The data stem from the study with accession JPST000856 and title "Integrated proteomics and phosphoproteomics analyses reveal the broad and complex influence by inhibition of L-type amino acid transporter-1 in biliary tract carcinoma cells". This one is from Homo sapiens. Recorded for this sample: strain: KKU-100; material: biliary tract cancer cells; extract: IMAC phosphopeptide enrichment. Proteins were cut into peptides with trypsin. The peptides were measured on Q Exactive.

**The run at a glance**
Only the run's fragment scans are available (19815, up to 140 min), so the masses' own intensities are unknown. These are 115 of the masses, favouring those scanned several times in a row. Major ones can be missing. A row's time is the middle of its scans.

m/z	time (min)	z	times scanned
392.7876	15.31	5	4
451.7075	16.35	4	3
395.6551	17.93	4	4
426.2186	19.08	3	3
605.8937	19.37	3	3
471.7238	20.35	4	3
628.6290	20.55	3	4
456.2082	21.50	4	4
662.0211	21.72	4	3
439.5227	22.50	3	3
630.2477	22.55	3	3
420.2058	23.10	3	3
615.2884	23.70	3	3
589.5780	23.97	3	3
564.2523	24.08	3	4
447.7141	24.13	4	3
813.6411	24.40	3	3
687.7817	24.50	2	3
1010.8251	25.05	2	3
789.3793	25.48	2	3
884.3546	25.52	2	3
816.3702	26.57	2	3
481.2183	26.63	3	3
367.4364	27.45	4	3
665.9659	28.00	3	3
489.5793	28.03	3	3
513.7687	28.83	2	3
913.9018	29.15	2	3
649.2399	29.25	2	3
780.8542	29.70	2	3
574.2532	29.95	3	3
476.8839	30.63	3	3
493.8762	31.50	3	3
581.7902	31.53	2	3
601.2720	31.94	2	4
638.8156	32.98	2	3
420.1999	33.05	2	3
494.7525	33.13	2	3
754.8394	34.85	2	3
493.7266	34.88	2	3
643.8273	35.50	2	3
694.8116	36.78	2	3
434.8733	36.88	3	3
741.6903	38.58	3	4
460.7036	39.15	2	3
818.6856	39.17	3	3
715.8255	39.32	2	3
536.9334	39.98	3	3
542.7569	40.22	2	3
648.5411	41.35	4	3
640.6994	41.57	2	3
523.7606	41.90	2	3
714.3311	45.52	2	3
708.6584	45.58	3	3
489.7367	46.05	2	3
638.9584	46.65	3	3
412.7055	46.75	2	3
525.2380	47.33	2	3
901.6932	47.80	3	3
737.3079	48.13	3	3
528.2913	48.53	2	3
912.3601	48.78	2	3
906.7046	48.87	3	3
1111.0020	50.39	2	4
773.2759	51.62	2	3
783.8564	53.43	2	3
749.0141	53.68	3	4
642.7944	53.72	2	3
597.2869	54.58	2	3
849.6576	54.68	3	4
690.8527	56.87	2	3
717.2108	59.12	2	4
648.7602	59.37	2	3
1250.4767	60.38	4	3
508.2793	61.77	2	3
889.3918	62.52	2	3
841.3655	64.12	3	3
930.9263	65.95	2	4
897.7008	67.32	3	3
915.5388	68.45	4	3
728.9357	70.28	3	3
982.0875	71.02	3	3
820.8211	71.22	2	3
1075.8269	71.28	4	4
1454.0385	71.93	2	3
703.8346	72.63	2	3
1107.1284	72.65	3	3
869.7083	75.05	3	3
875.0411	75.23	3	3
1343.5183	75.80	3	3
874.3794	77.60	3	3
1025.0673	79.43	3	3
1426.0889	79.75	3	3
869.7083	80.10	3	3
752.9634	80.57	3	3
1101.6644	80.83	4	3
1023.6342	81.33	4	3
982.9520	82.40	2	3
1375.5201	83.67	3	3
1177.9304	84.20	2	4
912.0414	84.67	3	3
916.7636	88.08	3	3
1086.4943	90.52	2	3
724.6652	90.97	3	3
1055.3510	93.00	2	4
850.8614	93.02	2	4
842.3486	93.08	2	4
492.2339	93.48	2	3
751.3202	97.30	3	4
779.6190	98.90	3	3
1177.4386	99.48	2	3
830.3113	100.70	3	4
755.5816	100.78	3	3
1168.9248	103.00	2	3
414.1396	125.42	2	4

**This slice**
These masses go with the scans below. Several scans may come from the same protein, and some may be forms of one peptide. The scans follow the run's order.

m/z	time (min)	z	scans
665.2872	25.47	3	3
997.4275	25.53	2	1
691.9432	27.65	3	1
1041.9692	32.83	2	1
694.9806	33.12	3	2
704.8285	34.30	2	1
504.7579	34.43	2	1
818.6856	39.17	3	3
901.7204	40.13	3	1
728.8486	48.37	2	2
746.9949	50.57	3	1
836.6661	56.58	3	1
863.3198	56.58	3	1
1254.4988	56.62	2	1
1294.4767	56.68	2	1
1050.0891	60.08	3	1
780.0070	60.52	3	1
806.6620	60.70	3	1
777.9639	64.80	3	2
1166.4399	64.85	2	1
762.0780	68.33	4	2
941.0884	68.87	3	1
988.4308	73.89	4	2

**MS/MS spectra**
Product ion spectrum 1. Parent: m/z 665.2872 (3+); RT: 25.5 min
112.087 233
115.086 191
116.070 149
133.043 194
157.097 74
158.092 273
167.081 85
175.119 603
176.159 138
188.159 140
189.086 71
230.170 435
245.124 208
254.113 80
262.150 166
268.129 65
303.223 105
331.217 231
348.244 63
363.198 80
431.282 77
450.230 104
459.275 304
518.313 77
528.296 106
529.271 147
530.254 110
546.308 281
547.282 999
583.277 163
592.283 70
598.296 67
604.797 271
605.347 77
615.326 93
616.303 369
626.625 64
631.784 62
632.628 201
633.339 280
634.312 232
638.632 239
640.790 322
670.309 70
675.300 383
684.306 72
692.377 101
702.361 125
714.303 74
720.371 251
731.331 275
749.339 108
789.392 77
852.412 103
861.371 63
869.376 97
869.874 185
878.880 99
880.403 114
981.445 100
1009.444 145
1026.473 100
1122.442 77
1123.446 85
Marked peaks:
ion	m/z
y1	175.12
y2	262.15
y3	363.20
y4	450.23
y5	547.28
b1	331.22
b2	459.28
b3	546.31
b4	633.34
b5	720.37
b6	880.40
b7	1009.44
b8 2+	583.28
b9 2+	640.79
y1-NH3	158.09
y2-NH3	245.12
y5-H2O	529.27
y5-NH3	530.25
y7-H3PO4	731.33
b3-H2O	528.30
b4-H2O	615.33
b5-H2O	702.36
b9-H2O 2+	631.78
b10-H3PO4 2+	675.30
a1	303.22
a2	431.28
a3	518.31
a4	605.35
a5	692.38
a6	852.41
a7	981.45
parent-H3PO4 3+	632.63
internal ST	189.09
immonium R-NH3	112.09
immonium C(cam)	133.04
tag ion	230.17
Suggested sequence: (tmt)-TQSSSC(cam)ERDS(ph)PSTSR, probability 0.99

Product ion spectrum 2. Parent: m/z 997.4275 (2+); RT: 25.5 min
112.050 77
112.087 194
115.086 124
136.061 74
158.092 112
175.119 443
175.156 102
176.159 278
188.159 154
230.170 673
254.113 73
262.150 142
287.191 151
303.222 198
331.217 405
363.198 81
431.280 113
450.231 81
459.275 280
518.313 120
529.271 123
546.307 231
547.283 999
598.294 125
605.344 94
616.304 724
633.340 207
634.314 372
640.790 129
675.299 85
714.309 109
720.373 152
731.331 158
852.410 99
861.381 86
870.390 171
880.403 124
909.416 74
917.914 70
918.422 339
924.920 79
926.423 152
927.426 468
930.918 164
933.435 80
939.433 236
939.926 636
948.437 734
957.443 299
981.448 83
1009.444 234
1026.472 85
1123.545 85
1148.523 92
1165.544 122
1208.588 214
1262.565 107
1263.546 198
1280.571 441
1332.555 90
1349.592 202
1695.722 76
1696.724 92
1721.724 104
The same neutral mass as scan 1, in a different charge state and at about the same time. The peaks in common include scan 1's b6, b7, b9 2+, y1, y2, y3, y4 and y5.
Marked peaks:
ion	m/z
y1	175.12
y2	262.15
y3	363.20
y4	450.23
y5	547.28
b1	331.22
b2	459.28
b3	546.31
b4	633.34
b5	720.37
b6	880.40
b7	1009.44
b8	1165.54
b9	1280.57
b9 2+	640.79
y1-NH3	158.09
y5-H2O	529.27
y7-H3PO4	731.33
b8-NH3	1148.52
b9-H2O	1262.57
b9-NH3	1263.55
b10-H3PO4	1349.59
b10-H3PO4 2+	675.30
b14-H3PO4 2+	861.38
a1	303.22
a2	431.28
a3	518.31
a4	605.34
a6	852.41
a7	981.45
parent-H3PO4 2+	948.44
immonium R-NH3	112.09
tag ion	230.17
Suggested sequence: (tmt)-TQSSSC(cam)ERDS(ph)PSTSR, probability 0.99

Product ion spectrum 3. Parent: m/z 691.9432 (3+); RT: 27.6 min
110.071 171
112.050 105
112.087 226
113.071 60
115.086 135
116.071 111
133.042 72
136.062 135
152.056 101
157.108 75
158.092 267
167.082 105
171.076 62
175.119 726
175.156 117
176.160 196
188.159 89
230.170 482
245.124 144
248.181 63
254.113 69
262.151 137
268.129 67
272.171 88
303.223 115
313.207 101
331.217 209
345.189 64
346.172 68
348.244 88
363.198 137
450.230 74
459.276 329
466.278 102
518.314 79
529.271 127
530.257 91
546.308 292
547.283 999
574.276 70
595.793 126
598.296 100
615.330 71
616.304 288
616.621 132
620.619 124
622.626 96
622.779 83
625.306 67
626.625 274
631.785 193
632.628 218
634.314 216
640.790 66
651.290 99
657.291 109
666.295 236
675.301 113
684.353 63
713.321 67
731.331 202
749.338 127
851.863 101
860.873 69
Marked peaks:
ion	m/z
y1	175.12
y2	262.15
y3	363.20
y4	450.23
y5	547.28
b1	331.22
b2	459.28
b3	546.31
y1-H2O	157.11
y1-NH3	158.09
y2-NH3	245.12
y3-H2O	345.19
y3-NH3	346.17
y5-H2O	529.27
y5-NH3	530.26
y6-H3PO4	616.30
y7-H3PO4	731.33
b4-H3PO4	615.33
b8-H3PO4 2+	574.28
b9-H3PO4 2+	631.79
a1	303.22
a3	518.31
immonium R-NH3	112.09
immonium C(cam)	133.04
tag ion	230.17
Suggested sequence: (tmt)-TQSS(ph)SC(cam)ERDS(ph)PSTSR, probability 0.45; else (tmt)-TQSSS(ph)C(cam)ERDS(ph)PSTSR, probability 0.45
These differ only in where the modification sits.

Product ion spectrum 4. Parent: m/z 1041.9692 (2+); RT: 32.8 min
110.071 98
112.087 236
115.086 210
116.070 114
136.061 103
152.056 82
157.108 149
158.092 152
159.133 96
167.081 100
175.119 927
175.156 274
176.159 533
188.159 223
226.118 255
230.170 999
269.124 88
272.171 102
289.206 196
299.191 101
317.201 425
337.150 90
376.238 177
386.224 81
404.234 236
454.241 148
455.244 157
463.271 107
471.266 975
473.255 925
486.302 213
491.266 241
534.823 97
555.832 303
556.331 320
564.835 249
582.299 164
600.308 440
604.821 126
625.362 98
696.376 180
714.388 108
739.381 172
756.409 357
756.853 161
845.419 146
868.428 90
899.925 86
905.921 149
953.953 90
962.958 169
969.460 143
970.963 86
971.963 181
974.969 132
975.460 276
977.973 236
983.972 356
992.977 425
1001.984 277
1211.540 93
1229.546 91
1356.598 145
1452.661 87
Marked peaks:
ion	m/z
y1	175.12
y4	471.27
y5	600.31
y6	756.41
b1	317.20
b2	404.23
b3	491.27
b7	845.42
y1-H2O	157.11
y1-NH3	158.09
y4-NH3	454.24
y5-H2O	582.30
y6-NH3	739.38
b2-H2O	386.22
b3-H2O	473.26
b11-H3PO4	1229.55
b16-H3PO4 2+	905.92
a1	289.21
a2	376.24
a3	463.27
parent-H3PO4 2+	992.98
internal PQ	226.12
immonium R-NH3	112.09
tag ion	230.17
Suggested sequence: (tmt)-SSSPAGET(ph)EGDREPQAR, probability 0.90; else (tmt)-SSS(ph)PAGETEGDREPQAR, probability 0.10
These differ only in where the modification sits.

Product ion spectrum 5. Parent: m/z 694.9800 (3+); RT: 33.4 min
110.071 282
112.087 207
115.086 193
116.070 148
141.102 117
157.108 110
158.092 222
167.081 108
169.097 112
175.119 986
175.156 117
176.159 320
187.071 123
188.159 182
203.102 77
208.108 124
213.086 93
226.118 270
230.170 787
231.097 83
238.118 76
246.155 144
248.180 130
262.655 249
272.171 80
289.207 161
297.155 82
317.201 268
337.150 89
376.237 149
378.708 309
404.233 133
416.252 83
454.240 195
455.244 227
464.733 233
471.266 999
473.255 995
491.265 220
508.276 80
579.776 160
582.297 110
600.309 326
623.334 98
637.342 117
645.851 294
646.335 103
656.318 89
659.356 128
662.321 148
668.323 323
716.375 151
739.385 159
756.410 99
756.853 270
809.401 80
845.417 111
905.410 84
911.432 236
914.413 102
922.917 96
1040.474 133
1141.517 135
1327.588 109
Same neutral mass as scan 4, in a different charge state. A modification may sit on another residue here, which would move the fragments between the two sites. Shared peaks include that scan's b1, b2, y1, y4, y5 and y6.
Marked peaks:
ion	m/z
y1	175.12
y2	246.16
y4	471.27
y5	600.31
y6	756.41
y6 2+	378.71
y8 2+	464.73
y10 2+	579.78
y14 2+	756.85
b1	317.20
b2	404.23
y1-H2O	157.11
y1-NH3	158.09
y4-NH3	454.24
y5-H2O	582.30
y6-NH3	739.39
y8-NH3	911.43
y9-NH3	1040.47
y10-NH3	1141.52
y12-NH3	1327.59
b3-H3PO4	473.26
a1	289.21
a2	376.24
parent-H3PO4 3+	662.32
internal PA-CO	141.10
internal PA	169.10
internal GE	187.07
internal ET-CO	203.10
internal ET-H2O	213.09
internal PQ	226.12
internal ET	231.10
internal PQA	297.16
immonium R-NH3	112.09
tag ion	230.17
Suggested sequence: (tmt)-SSS(ph)PAGETEGDREPQAR, probability 0.65; else (tmt)-SSSPAGET(ph)EGDREPQAR, probability 0.35
These differ only in where the modification sits.

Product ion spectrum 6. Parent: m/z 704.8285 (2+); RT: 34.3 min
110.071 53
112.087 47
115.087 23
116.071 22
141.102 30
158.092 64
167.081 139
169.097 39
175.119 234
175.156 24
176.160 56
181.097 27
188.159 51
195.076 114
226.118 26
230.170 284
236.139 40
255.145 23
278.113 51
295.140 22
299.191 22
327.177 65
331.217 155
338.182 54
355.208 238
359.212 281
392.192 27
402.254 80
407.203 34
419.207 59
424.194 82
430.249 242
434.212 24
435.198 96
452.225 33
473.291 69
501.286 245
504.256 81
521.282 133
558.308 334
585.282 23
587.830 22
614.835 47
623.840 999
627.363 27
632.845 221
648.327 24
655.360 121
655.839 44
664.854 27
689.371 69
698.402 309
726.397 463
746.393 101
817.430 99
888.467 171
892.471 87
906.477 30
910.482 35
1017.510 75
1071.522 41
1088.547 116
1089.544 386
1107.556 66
Marked peaks:
ion	m/z
y1	175.12
y3	419.21
b1	359.21
b2	430.25
b3	501.29
b4	558.31
b5	655.36
b6	726.40
y1-NH3	158.09
y3-CH4SO	355.21
y5-H3PO4	585.28
b8-H3PO4	892.47
a1	331.22
a2	402.25
a3	473.29
a5	627.36
a6	698.40
parent-H3PO4 2+	655.84
internal AGP	226.12
immonium R-NH3	112.09
tag ion	230.17
Suggested sequence: (tmt)-EAAGPAPS(ph)PM(ox)R, probability 0.99

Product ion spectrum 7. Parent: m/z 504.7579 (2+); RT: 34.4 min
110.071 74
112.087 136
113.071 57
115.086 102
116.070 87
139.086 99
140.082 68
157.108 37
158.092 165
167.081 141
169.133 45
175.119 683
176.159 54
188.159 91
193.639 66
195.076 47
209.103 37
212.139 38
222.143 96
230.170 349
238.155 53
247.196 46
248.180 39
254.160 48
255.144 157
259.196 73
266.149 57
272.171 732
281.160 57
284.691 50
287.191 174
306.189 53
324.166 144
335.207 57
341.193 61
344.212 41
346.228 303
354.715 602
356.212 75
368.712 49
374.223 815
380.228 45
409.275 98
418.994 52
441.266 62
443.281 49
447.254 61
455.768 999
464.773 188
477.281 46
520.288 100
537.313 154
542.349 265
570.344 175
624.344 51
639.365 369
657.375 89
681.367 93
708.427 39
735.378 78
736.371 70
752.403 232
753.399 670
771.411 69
Marked peaks:
ion	m/z
y1	175.12
y2	272.17
b1	287.19
b2	374.22
b4	570.34
y1-H2O	157.11
y1-NH3	158.09
y2-H2O	254.16
y2-NH3	255.14
y3-H3PO4	341.19
y5-H3PO4	537.31
y6-H3PO4	624.34
b2-H2O	356.21
b5-H3PO4	639.37
a1	259.20
a2	346.23
a3	443.28
a4	542.35
parent-H3PO4 2+	455.77
immonium R-NH3	112.09
tag ion	230.17
Suggested sequence: (tmt)-GSPVS(ph)PR, probability 0.99

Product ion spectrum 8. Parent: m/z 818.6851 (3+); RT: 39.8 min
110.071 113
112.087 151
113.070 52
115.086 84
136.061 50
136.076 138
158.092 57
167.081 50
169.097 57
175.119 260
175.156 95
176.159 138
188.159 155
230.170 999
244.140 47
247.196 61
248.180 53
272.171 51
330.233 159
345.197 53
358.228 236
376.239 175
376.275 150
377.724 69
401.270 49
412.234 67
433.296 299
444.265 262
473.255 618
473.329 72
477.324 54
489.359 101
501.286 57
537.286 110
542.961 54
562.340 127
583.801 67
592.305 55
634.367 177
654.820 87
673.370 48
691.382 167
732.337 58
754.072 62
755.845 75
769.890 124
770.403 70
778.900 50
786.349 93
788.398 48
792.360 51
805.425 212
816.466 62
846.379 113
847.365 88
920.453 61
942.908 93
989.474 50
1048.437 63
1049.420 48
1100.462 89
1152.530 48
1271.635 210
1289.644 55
Marked peaks:
ion	m/z
y1	376.28
y2	433.30
y3	562.34
y4	691.38
y5	805.43
y6	920.45
b1	358.23
b2	473.26
y4-H2O	673.37
y5-NH3	788.40
y7-H2O	989.47
y8-H2O	1152.53
y9-H2O 2+	654.82
y11-H2O 2+	755.85
a1	330.23
immonium R-NH3	112.09
immonium Y	136.08
tag ion	230.17
Suggested sequence: (tmt)-QN(deam)GS(ph)NDSDRYSDNEEGK(tmt), probability 0.90

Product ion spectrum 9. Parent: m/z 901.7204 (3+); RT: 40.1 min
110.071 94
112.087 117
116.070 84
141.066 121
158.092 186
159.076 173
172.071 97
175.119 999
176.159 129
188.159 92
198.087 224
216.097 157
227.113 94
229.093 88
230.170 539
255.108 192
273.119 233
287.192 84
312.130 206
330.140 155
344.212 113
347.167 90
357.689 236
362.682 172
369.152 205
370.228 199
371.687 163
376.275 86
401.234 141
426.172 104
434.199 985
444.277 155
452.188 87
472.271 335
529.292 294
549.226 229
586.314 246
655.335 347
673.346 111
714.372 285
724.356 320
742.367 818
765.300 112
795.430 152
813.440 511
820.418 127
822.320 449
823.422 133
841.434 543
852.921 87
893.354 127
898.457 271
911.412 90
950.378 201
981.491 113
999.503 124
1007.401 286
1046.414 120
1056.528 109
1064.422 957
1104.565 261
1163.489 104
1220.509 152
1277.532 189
Marked peaks:
ion	m/z
y1	175.12
y3	347.17
y4	434.20
y5	549.23
y7	765.30
y8	822.32
y9	893.35
y10	950.38
y11	1007.40
y12	1064.42
y13	1163.49
y14	1220.51
y15	1277.53
b1	287.19
b2	344.21
b3	401.23
b4	472.27
b5	529.29
b6	586.31
b7	673.35
y1-NH3	158.09
y2-NH3	273.12
y3-NH3	330.14
y12-H2O	1046.41
b7-H2O	655.34
b8-H3PO4	742.37
b9-H3PO4	841.43
b10-H3PO4	898.46
b11-H3PO4	999.50
b12-H3PO4	1056.53
a4	444.28
internal GT-H2O	141.07
internal GT	159.08
internal GGG	172.07
internal GTG-H2O	198.09
internal GTG	216.10
internal GGGG	229.09
immonium R-NH3	112.09
tag ion	230.17
Suggested sequence: (tmt)-GGGAGGSS(ph)VGTGGGGTGGVGGGAGSEDSGDR, probability 0.90; else (tmt)-GGGAGGS(ph)SVGTGGGGTGGVGGGAGSEDSGDR, probability 0.05
These differ only in where the modification sits.

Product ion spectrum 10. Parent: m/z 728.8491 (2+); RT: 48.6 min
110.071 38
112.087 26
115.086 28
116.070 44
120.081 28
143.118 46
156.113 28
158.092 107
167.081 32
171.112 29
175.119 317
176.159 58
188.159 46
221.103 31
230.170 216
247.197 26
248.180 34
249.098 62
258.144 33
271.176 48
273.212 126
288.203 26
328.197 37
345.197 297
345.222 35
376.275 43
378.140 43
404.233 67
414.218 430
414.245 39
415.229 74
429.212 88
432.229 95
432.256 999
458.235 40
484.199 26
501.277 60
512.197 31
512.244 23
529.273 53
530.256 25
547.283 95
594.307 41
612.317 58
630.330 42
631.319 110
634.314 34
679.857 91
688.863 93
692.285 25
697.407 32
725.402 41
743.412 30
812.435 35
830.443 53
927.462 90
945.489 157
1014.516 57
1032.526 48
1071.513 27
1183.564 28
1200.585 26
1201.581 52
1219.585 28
Marked peaks:
ion	m/z
y1	175.12
y2	288.20
y3	345.22
y4	432.26
y5	547.28
b1	345.20
b2	432.23
b4	630.33
b5	743.41
y1-NH3	158.09
y2-NH3	271.18
y3-NH3	328.20
y4-H2O	414.25
y4-NH3	415.23
y5-NH3	530.26
y10-H3PO4	1014.52
b2-H2O	414.22
b4-H2O	612.32
b5-H2O	725.40
b6-H3PO4	812.44
b7-H3PO4	927.46
b9-H3PO4	1071.51
a2	404.23
parent-H3PO4 2+	679.86
internal GI-CO	143.12
internal GI	171.11
internal SGI	258.14
immonium R-NH3	112.09
tag ion	230.17
Suggested sequence: (tmt)-DSPTLS(ph)N(deam)SGIR, probability 0.90

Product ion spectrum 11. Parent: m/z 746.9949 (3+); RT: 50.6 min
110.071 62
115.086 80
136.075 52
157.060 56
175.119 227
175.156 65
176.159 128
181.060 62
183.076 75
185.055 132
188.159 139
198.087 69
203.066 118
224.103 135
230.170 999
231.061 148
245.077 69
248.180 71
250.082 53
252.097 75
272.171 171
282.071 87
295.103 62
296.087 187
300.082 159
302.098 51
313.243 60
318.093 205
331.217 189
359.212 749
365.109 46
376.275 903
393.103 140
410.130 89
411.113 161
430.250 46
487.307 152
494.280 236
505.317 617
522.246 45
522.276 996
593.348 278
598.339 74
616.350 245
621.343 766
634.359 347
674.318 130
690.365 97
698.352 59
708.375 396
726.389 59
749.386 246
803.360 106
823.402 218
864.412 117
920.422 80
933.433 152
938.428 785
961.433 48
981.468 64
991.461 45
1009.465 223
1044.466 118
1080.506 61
Marked peaks:
ion	m/z
y1	376.28
y2	505.32
y3	634.36
y4	749.39
y5	864.41
b1	359.21
b2	522.28
b3	621.34
y2-H2O	487.31
y3-H2O	616.35
y6-H2O	933.43
b4-H3PO4	690.37
b6-H3PO4	920.42
b7-H3PO4	991.46
a1	331.22
a2	494.28
a3	593.35
internal SD-H2O	185.06
internal SD	203.07
internal N(deam)D	231.06
internal DE	245.08
internal SDD-H2O	300.08
internal N(deam)DA	302.10
internal SDD	318.09
immonium Y	136.08
tag ion	230.17
Suggested sequence: (tmt)-EYVS(ph)N(deam)DAAQSDDEEK(tmt), probability 0.45; else (tmt)-EYVSNDAAQS(ph)DDEEK(tmt) via the M+1 peak, probability 0.45

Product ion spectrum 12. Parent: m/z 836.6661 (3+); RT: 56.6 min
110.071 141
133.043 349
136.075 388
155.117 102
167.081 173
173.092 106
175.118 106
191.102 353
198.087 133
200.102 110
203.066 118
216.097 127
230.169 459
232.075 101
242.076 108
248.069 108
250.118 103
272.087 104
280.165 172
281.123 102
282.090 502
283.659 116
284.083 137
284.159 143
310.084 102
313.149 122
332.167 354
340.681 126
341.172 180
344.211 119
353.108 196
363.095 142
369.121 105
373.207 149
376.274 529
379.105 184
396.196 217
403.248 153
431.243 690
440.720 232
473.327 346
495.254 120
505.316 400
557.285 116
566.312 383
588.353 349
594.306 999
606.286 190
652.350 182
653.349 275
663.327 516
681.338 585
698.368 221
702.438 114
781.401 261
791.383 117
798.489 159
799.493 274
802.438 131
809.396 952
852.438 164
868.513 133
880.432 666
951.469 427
Marked peaks:
ion	m/z
y2	191.10
b2	344.21
b3	431.24
b4	594.31
b5	681.34
b6	809.40
b7	880.43
b8	951.47
y2-H2O	173.09
y4-H3PO4	373.21
b5-H2O	663.33
b6-H2O	791.38
a3	403.25
a4	566.31
a6	781.40
a7	852.44
internal C(cam)SD	363.10
immonium C(cam)	133.04
immonium Y	136.08
tag ion	230.17
Suggested sequence: (tmt)-GGSYSQAAC(cam)SDS(ph)AQGSDVS(ph)LTA, probability 0.20; else (tmt)-GGSYSQAAC(cam)S(ph)DSAQGSDVS(ph)LTA, probability 0.20; else (tmt)-GGSYSQAAC(cam)SDSAQGS(ph)DVS(ph)LTA, probability 0.15; else (tmt)-GGSYSQAAC(cam)S(ph)DS(ph)AQGSDVSLTA, probability 0.10; else something else, probability 0.35
These differ only in where the modification sits.

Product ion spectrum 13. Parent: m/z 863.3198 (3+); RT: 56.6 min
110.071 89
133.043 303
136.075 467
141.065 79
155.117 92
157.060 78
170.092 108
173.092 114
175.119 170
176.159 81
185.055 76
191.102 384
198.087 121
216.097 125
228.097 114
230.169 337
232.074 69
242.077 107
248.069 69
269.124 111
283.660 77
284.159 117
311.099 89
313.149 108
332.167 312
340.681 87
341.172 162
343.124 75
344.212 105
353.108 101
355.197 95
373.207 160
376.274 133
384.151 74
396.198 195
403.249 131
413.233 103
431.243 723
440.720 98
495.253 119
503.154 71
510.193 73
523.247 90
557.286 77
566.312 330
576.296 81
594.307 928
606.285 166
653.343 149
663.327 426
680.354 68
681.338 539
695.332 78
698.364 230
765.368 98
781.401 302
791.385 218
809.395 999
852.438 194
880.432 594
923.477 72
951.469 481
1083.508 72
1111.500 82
Marked peaks:
ion	m/z
y2	191.10
b2	344.21
b3	431.24
b4	594.31
b5	681.34
b6	809.40
b7	880.43
b8	951.47
b9	1111.50
y2-H2O	173.09
y4-H3PO4	373.21
b3-H2O	413.23
b4-H2O	576.30
b5-H2O	663.33
b6-H2O	791.39
a3	403.25
a4	566.31
a5	653.34
a6	781.40
a7	852.44
a8	923.48
a9	1083.51
internal SQ-H2O	198.09
internal SQ	216.10
internal AC(cam)	232.07
immonium C(cam)	133.04
immonium Y	136.08
tag ion	230.17
Suggested sequence: (tmt)-GGSYSQAAC(cam)S(ph)DS(ph)AQGSDVS(ph)LTA, probability 0.30; else (tmt)-GGSYSQAAC(cam)SDS(ph)AQGS(ph)DVS(ph)LTA, probability 0.20; else (tmt)-GGSYSQAAC(cam)S(ph)DSAQGS(ph)DVS(ph)LTA, probability 0.20; else (tmt)-GGSYSQAAC(cam)S(ph)DS(ph)AQGS(ph)DVSLTA, probability 0.10; else something else, probability 0.20
These differ only in where the modification sits.

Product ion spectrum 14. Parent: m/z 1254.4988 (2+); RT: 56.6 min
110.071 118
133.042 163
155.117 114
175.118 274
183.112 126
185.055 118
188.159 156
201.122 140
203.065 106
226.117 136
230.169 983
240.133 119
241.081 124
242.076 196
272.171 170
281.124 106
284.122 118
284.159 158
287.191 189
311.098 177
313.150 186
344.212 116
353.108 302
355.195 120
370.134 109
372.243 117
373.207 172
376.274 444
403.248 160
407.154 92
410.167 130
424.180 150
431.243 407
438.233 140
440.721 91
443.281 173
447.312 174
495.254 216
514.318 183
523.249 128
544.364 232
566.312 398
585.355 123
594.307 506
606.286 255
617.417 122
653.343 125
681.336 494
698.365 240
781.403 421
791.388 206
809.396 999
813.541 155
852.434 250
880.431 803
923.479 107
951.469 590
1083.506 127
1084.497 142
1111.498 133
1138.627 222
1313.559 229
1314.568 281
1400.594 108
Marked peaks:
ion	m/z
b1	287.19
b2	344.21
b3	431.24
b4	594.31
b5	681.34
b6	809.40
b7	880.43
b8	951.47
b9	1111.50
b11	1313.56
b12	1400.59
y4-H3PO4	373.21
b6-H2O	791.39
a3	403.25
a4	566.31
a5	653.34
a6	781.40
a7	852.43
a8	923.48
a9	1083.51
immonium C(cam)	133.04
tag ion	230.17
b11 M+1	1314.57
Suggested sequence: (tmt)-GGSYSQAAC(cam)SDSAQGS(ph)DVS(ph)LTA, probability 0.65; else (tmt)-GGSYSQAAC(cam)SDSAQGS(ph)DVSLT(ph)A, probability 0.15; else (tmt)-GGSYSQAAC(cam)SDS(ph)AQGSDVS(ph)LTA, probability 0.10
These differ only in where the modification sits.

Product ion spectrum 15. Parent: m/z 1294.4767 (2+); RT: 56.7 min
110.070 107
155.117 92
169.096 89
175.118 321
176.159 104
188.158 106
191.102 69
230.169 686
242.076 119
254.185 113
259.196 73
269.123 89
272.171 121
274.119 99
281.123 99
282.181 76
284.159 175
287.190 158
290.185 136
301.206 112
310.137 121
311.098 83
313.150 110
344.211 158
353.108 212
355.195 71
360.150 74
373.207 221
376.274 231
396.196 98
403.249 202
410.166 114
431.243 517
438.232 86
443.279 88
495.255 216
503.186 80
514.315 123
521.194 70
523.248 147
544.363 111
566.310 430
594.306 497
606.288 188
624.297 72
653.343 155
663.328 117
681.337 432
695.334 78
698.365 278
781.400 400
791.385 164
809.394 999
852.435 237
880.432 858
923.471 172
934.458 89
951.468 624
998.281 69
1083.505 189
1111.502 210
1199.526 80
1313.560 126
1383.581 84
Marked peaks:
ion	m/z
y2	191.10
b1	287.19
b2	344.21
b3	431.24
b4	594.31
b5	681.34
b6	809.39
b7	880.43
b8	951.47
b9	1111.50
b11	1313.56
y4-H3PO4	373.21
b5-H2O	663.33
b6-H2O	791.39
a1	259.20
a3	403.25
a4	566.31
a5	653.34
a6	781.40
a7	852.44
a8	923.47
a9	1083.51
tag ion	230.17
Suggested sequence: (tmt)-GGSYSQAAC(cam)SDS(ph)AQGS(ph)DVS(ph)LTA, probability 0.70; else (tmt)-GGSYSQAAC(cam)S(ph)DSAQGS(ph)DVS(ph)LTA, probability 0.05; else (tmt)-GGSYSQAAC(cam)S(ph)DS(ph)AQGSDVS(ph)LTA, probability 0.05; else something else, probability 0.20
These differ only in where the modification sits.

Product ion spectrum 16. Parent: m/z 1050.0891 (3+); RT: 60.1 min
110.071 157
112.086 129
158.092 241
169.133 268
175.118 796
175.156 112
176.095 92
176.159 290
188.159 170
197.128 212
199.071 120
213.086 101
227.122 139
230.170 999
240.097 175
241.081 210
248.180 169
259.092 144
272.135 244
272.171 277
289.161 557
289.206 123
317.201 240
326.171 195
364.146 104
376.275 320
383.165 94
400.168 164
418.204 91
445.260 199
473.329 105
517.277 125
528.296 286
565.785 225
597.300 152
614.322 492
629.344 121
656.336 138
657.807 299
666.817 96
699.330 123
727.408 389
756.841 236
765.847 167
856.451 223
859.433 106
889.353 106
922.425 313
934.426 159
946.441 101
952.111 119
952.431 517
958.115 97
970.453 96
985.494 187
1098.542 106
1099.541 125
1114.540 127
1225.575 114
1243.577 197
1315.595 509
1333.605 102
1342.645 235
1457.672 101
Marked peaks:
ion	m/z
y1	175.12
y2	289.16
y3	418.20
y4	517.28
y5	614.32
y6	727.41
y7	856.45
y8	985.49
y9	1114.54
y10	1243.58
y11	1342.65
y12	1457.67
b1	317.20
b2	445.26
y1-NH3	158.09
y2-NH3	272.14
y5-NH3	597.30
y10-H2O	1225.58
b3-H3PO4	528.30
b4-H3PO4	629.34
b6-H3PO4	859.43
b8-H3PO4 2+	565.79
a1	289.21
internal PV-CO	169.13
internal PV	197.13
internal EE-H2O	241.08
internal EE	259.09
internal PVE	326.17
immonium R-NH3	112.09
tag ion	230.17
Suggested sequence: (tmt)-SQT(ph)TTERDS(ph)DT(ph)DVEEEELPVENR, probability 0.50; else (tmt)-SQTT(ph)TERDS(ph)DT(ph)DVEEEELPVENR, probability 0.20; else (tmt)-SQTTT(ph)ERDS(ph)DT(ph)DVEEEELPVENR, probability 0.20
These differ only in where the modification sits.

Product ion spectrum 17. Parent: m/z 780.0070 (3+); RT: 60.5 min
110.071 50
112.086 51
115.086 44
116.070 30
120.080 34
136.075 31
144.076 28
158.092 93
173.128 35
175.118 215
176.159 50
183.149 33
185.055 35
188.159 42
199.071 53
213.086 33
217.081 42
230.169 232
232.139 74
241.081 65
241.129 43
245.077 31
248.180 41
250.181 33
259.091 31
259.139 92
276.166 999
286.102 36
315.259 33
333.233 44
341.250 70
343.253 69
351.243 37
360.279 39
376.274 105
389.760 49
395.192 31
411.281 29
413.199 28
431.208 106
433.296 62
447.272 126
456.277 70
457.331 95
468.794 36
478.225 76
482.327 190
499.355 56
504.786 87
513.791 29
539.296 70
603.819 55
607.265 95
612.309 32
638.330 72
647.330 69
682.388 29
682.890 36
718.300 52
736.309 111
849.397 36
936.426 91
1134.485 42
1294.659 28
Marked peaks:
ion	m/z
y1	175.12
y2	276.17
y4	478.23
y5	607.27
y6	736.31
y7	849.40
y8	936.43
b1	343.25
b2	499.36
b2 2+	250.18
y1-NH3	158.09
y2-NH3	259.14
y6-H2O	718.30
y10-H3PO4	1134.49
b2-NH3	482.33
b5-H3PO4 2+	389.76
b6-H3PO4 2+	447.27
b7-H3PO4 2+	504.79
a1	315.26
internal ES-H2O	199.07
internal ES	217.08
internal EE-H2O	241.08
internal EE	259.09
immonium R-NH3	112.09
tag ion	230.17
Suggested sequence: (tmt)-LRPIS(ph)DDS(ph)ESIEESDTR, probability 0.95

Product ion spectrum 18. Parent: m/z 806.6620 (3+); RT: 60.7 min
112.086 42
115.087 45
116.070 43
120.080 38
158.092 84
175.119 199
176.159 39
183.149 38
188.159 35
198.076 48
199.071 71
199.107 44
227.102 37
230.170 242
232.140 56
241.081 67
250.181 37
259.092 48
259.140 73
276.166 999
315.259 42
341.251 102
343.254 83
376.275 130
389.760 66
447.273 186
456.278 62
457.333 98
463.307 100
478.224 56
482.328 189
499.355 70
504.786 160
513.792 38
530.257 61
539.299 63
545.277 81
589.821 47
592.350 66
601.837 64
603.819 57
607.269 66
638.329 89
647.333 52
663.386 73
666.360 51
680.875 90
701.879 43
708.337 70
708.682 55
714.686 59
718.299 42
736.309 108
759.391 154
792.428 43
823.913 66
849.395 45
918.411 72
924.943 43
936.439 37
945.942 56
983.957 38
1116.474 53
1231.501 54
Marked peaks: none
Suggested sequence: unassigned

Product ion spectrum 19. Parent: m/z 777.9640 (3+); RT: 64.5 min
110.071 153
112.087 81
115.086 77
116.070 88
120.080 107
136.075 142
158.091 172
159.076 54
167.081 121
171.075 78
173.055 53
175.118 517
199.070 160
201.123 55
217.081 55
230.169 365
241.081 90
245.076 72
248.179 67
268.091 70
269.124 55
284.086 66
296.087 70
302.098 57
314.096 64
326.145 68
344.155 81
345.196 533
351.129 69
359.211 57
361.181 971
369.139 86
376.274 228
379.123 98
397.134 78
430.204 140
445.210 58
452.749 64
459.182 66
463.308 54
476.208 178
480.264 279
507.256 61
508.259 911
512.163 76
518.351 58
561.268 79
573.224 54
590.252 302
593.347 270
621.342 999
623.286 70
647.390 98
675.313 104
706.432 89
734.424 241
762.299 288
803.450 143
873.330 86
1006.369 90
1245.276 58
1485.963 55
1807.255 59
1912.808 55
Marked peaks:
ion	m/z
y1	175.12
y3	361.18
y4	476.21
y5	590.25
y7	762.30
y9	1006.37
b1	345.20
b2	508.26
b3	621.34
b4	734.42
y1-NH3	158.09
y3-NH3	344.16
y4-NH3	459.18
y5-NH3	573.22
y8-H2O	873.33
b5-H3PO4	803.45
a2	480.26
a3	593.35
a4	706.43
internal GD	173.06
internal ED-CO	217.08
internal ED	245.08
internal DEG-H2O	284.09
internal DEG	302.10
immonium R-NH3	112.09
immonium Y	136.08
tag ion	230.17
Suggested sequence: (tmt)-DYLLS(ph)ES(ph)EDEGDNDGER, probability 0.99

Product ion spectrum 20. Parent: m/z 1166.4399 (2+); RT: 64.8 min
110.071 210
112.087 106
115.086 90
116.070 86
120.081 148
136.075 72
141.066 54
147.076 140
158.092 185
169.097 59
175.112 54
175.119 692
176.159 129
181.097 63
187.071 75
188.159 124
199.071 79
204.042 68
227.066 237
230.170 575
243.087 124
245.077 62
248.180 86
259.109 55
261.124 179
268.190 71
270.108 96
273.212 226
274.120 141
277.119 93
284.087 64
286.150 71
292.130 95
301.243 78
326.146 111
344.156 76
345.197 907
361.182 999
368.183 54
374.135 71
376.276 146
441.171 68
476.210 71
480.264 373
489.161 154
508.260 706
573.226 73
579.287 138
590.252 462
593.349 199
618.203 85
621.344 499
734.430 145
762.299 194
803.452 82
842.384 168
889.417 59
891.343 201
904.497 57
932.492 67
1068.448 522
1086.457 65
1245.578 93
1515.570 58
The same neutral mass as scan 19, at another charge and at about the same time. The peaks in common include scan 19's b2, b3, b4, y1, y3, y4, y5 and y7.
Marked peaks:
ion	m/z
y1	175.12
y3	361.18
y4	476.21
y5	590.25
y7	762.30
y8	891.34
b1	345.20
b2	508.26
b3	621.34
b4	734.43
y1-NH3	158.09
y2-H2O	286.15
y3-NH3	344.16
y5-NH3	573.23
b5-H3PO4	803.45
b6-H3PO4	932.49
a2	480.26
a3	593.35
internal EG	187.07
internal ED-H2O	227.07
internal ED	245.08
immonium R-NH3	112.09
immonium Y	136.08
tag ion	230.17
Suggested sequence: (tmt)-DYLLS(ph)ES(ph)EDEGDNDGER, probability 0.99

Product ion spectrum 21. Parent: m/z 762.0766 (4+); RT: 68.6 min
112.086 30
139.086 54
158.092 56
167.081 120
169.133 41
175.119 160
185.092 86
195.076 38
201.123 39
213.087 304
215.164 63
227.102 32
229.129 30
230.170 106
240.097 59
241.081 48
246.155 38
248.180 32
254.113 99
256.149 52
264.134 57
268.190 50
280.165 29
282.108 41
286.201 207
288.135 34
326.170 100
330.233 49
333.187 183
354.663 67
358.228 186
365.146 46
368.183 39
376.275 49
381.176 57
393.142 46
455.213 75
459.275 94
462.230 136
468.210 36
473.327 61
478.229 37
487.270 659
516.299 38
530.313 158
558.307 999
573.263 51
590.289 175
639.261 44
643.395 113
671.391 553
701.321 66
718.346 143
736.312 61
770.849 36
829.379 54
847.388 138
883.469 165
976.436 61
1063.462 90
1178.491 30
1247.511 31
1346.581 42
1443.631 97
Marked peaks:
ion	m/z
y1	175.12
y2	246.16
y3	333.19
y4	462.23
y5	590.29
y6	718.35
y7	847.39
y8	976.44
y9	1063.46
y10	1178.49
b1	358.23
b2	487.27
b3	558.31
b4	671.39
b6	883.47
y1-NH3	158.09
y2-NH3	229.13
y5-NH3	573.26
y6-NH3	701.32
y7-H2O	829.38
y11-H3PO4	1247.51
y12-H3PO4	1346.58
y13-H3PO4	1443.63
y14-H3PO4 2+	770.85
a1	330.23
a2	459.28
a3	530.31
a4	643.40
internal PD-CO	185.09
internal PD	213.09
internal IPD	326.17
internal PDLE	455.21
immonium R-NH3	112.09
tag ion	230.17
Suggested sequence: (tmt)-QEAIPDLEDS(ph)PPVS(ph)DSEEQQESAR, probability 0.99

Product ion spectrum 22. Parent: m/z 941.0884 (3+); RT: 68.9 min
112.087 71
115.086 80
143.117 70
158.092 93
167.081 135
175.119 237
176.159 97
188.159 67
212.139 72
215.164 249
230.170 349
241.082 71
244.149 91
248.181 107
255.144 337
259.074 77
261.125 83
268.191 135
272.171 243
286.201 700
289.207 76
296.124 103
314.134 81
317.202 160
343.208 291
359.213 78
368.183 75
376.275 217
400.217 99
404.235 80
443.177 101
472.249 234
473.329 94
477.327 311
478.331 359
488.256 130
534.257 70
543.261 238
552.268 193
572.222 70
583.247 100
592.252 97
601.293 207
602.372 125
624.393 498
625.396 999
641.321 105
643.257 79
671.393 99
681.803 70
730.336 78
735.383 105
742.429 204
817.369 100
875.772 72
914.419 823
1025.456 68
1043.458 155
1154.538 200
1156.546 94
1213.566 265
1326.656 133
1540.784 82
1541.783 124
Marked peaks:
ion	m/z
y1	175.12
y2	272.17
y3	343.21
y4	472.25
y5	601.29
y6	730.34
y7	817.37
y8	914.42
y9	1043.46
y10	1156.55
y11	1213.57
y12	1326.66
y14	1540.78
b1	317.20
b2	404.24
y1-NH3	158.09
y2-NH3	255.14
y9-H2O	1025.46
b10-H3PO4 2+	592.25
a1	289.21
internal EPS-H2O	296.12
internal EPS	314.13
internal EPSE	443.18
internal PSEEE	572.22
internal PSEEEA	643.26
immonium R-NH3	112.09
tag ion	230.17
y14 M+1	1541.78
Suggested sequence: (tmt)-SSS(ph)TRS(ph)GGGDLTLGLEPSEEEAPR, probability 0.30; else (tmt)-SSS(ph)T(ph)RSGGGDLTLGLEPSEEEAPR, probability 0.30; else (tmt)-SSST(ph)RS(ph)GGGDLTLGLEPSEEEAPR, probability 0.20; else something else, probability 0.20
These differ only in where the modification sits.

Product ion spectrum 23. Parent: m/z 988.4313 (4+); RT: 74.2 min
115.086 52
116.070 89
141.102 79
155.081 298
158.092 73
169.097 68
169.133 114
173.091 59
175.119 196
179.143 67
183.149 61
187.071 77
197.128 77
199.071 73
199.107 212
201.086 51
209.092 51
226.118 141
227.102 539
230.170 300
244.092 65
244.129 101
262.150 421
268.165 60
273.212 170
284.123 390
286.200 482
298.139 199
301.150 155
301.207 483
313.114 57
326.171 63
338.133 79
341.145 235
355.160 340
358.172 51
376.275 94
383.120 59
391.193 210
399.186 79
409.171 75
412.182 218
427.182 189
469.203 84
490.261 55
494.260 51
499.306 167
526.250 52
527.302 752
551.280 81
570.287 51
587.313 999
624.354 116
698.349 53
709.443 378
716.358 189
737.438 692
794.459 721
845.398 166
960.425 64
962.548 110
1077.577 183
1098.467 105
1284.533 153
Marked peaks: none
Suggested sequence: unidentified

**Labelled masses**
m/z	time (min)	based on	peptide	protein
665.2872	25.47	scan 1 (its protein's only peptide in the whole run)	(tmt)-TQSSSC(cam)ERDS(ph)PSTSR	CASK (rests on one peptide)
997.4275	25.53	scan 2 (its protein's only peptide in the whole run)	(tmt)-TQSSSC(cam)ERDS(ph)PSTSR	CASK (rests on one peptide)
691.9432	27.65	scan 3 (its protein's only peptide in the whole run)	(tmt)-TQSS(ph)SC(cam)ERDS(ph)PSTSR (site uncertain)	CASK (rests on one peptide)
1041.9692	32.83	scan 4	(tmt)-SSSPAGET(ph)EGDREPQAR (site uncertain)	DIDO1
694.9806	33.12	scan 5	(tmt)-SSS(ph)PAGETEGDREPQAR (site uncertain)	DIDO1
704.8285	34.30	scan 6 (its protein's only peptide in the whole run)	(tmt)-EAAGPAPS(ph)PM(ox)R	CDC20 (rests on one peptide)
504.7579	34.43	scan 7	(tmt)-GSPVS(ph)PR	MDC1
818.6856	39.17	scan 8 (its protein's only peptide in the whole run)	(tmt)-QN(deam)GS(ph)NDSDRYSDNEEGK(tmt)	TMPO (rests on one peptide)
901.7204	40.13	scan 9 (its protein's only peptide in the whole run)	(tmt)-GGGAGGSS(ph)VGTGGGGTGGVGGGAGSEDSGDR (site uncertain)	RING1 (rests on one peptide)
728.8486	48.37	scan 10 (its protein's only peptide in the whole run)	(tmt)-DSPTLS(ph)N(deam)SGIR	ATP13A1 (rests on one peptide)
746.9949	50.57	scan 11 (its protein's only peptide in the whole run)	(tmt)-EYVS(ph)N(deam)DAAQSDDEEK(tmt) (modification uncertain)	WDR44 (rests on one peptide)
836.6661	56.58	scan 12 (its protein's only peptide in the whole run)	(tmt)-GGSYSQAAC(cam)SDS(ph)AQGSDVS(ph)LTA (only a guess)	HLA-B, if the peptide is right (rests on one peptide)
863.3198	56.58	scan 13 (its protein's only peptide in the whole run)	(tmt)-GGSYSQAAC(cam)S(ph)DS(ph)AQGSDVS(ph)LTA (site uncertain)	HLA-B (rests on one peptide)
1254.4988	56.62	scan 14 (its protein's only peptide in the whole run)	(tmt)-GGSYSQAAC(cam)SDSAQGS(ph)DVS(ph)LTA (site uncertain)	HLA-B (rests on one peptide)
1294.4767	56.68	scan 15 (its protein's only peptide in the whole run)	(tmt)-GGSYSQAAC(cam)SDS(ph)AQGS(ph)DVS(ph)LTA (site uncertain)	HLA-B (rests on one peptide)
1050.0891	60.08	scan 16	(tmt)-SQT(ph)TTERDS(ph)DT(ph)DVEEEELPVENR (site uncertain)	MDC1
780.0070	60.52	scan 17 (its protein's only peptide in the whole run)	(tmt)-LRPIS(ph)DDS(ph)ESIEESDTR	CENPU (rests on one peptide)
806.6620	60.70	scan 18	unknown	-
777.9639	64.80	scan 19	(tmt)-DYLLS(ph)ES(ph)EDEGDNDGER	UTP14A
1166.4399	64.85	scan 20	(tmt)-DYLLS(ph)ES(ph)EDEGDNDGER	UTP14A
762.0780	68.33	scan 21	(tmt)-QEAIPDLEDS(ph)PPVS(ph)DSEEQQESAR	DIDO1
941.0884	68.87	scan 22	(tmt)-SSS(ph)TRS(ph)GGGDLTLGLEPSEEEAPR (only a guess)	ERBB2, if the peptide is right
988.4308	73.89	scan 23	unknown	-

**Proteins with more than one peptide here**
- Scans 4, 5 and 21: 2 peptides of Death-inducer obliterator 1 (DIDO1, Q9BTC0). These scans cover residues 796-819 and 1712-1728 of its 2240 residues.
- Scans 7 and 16: 2 peptides of Mediator of DNA damage checkpoint protein 1 (MDC1, Q14676). These scans cover residues 445-467 and 994-1000 of its 2089 residues.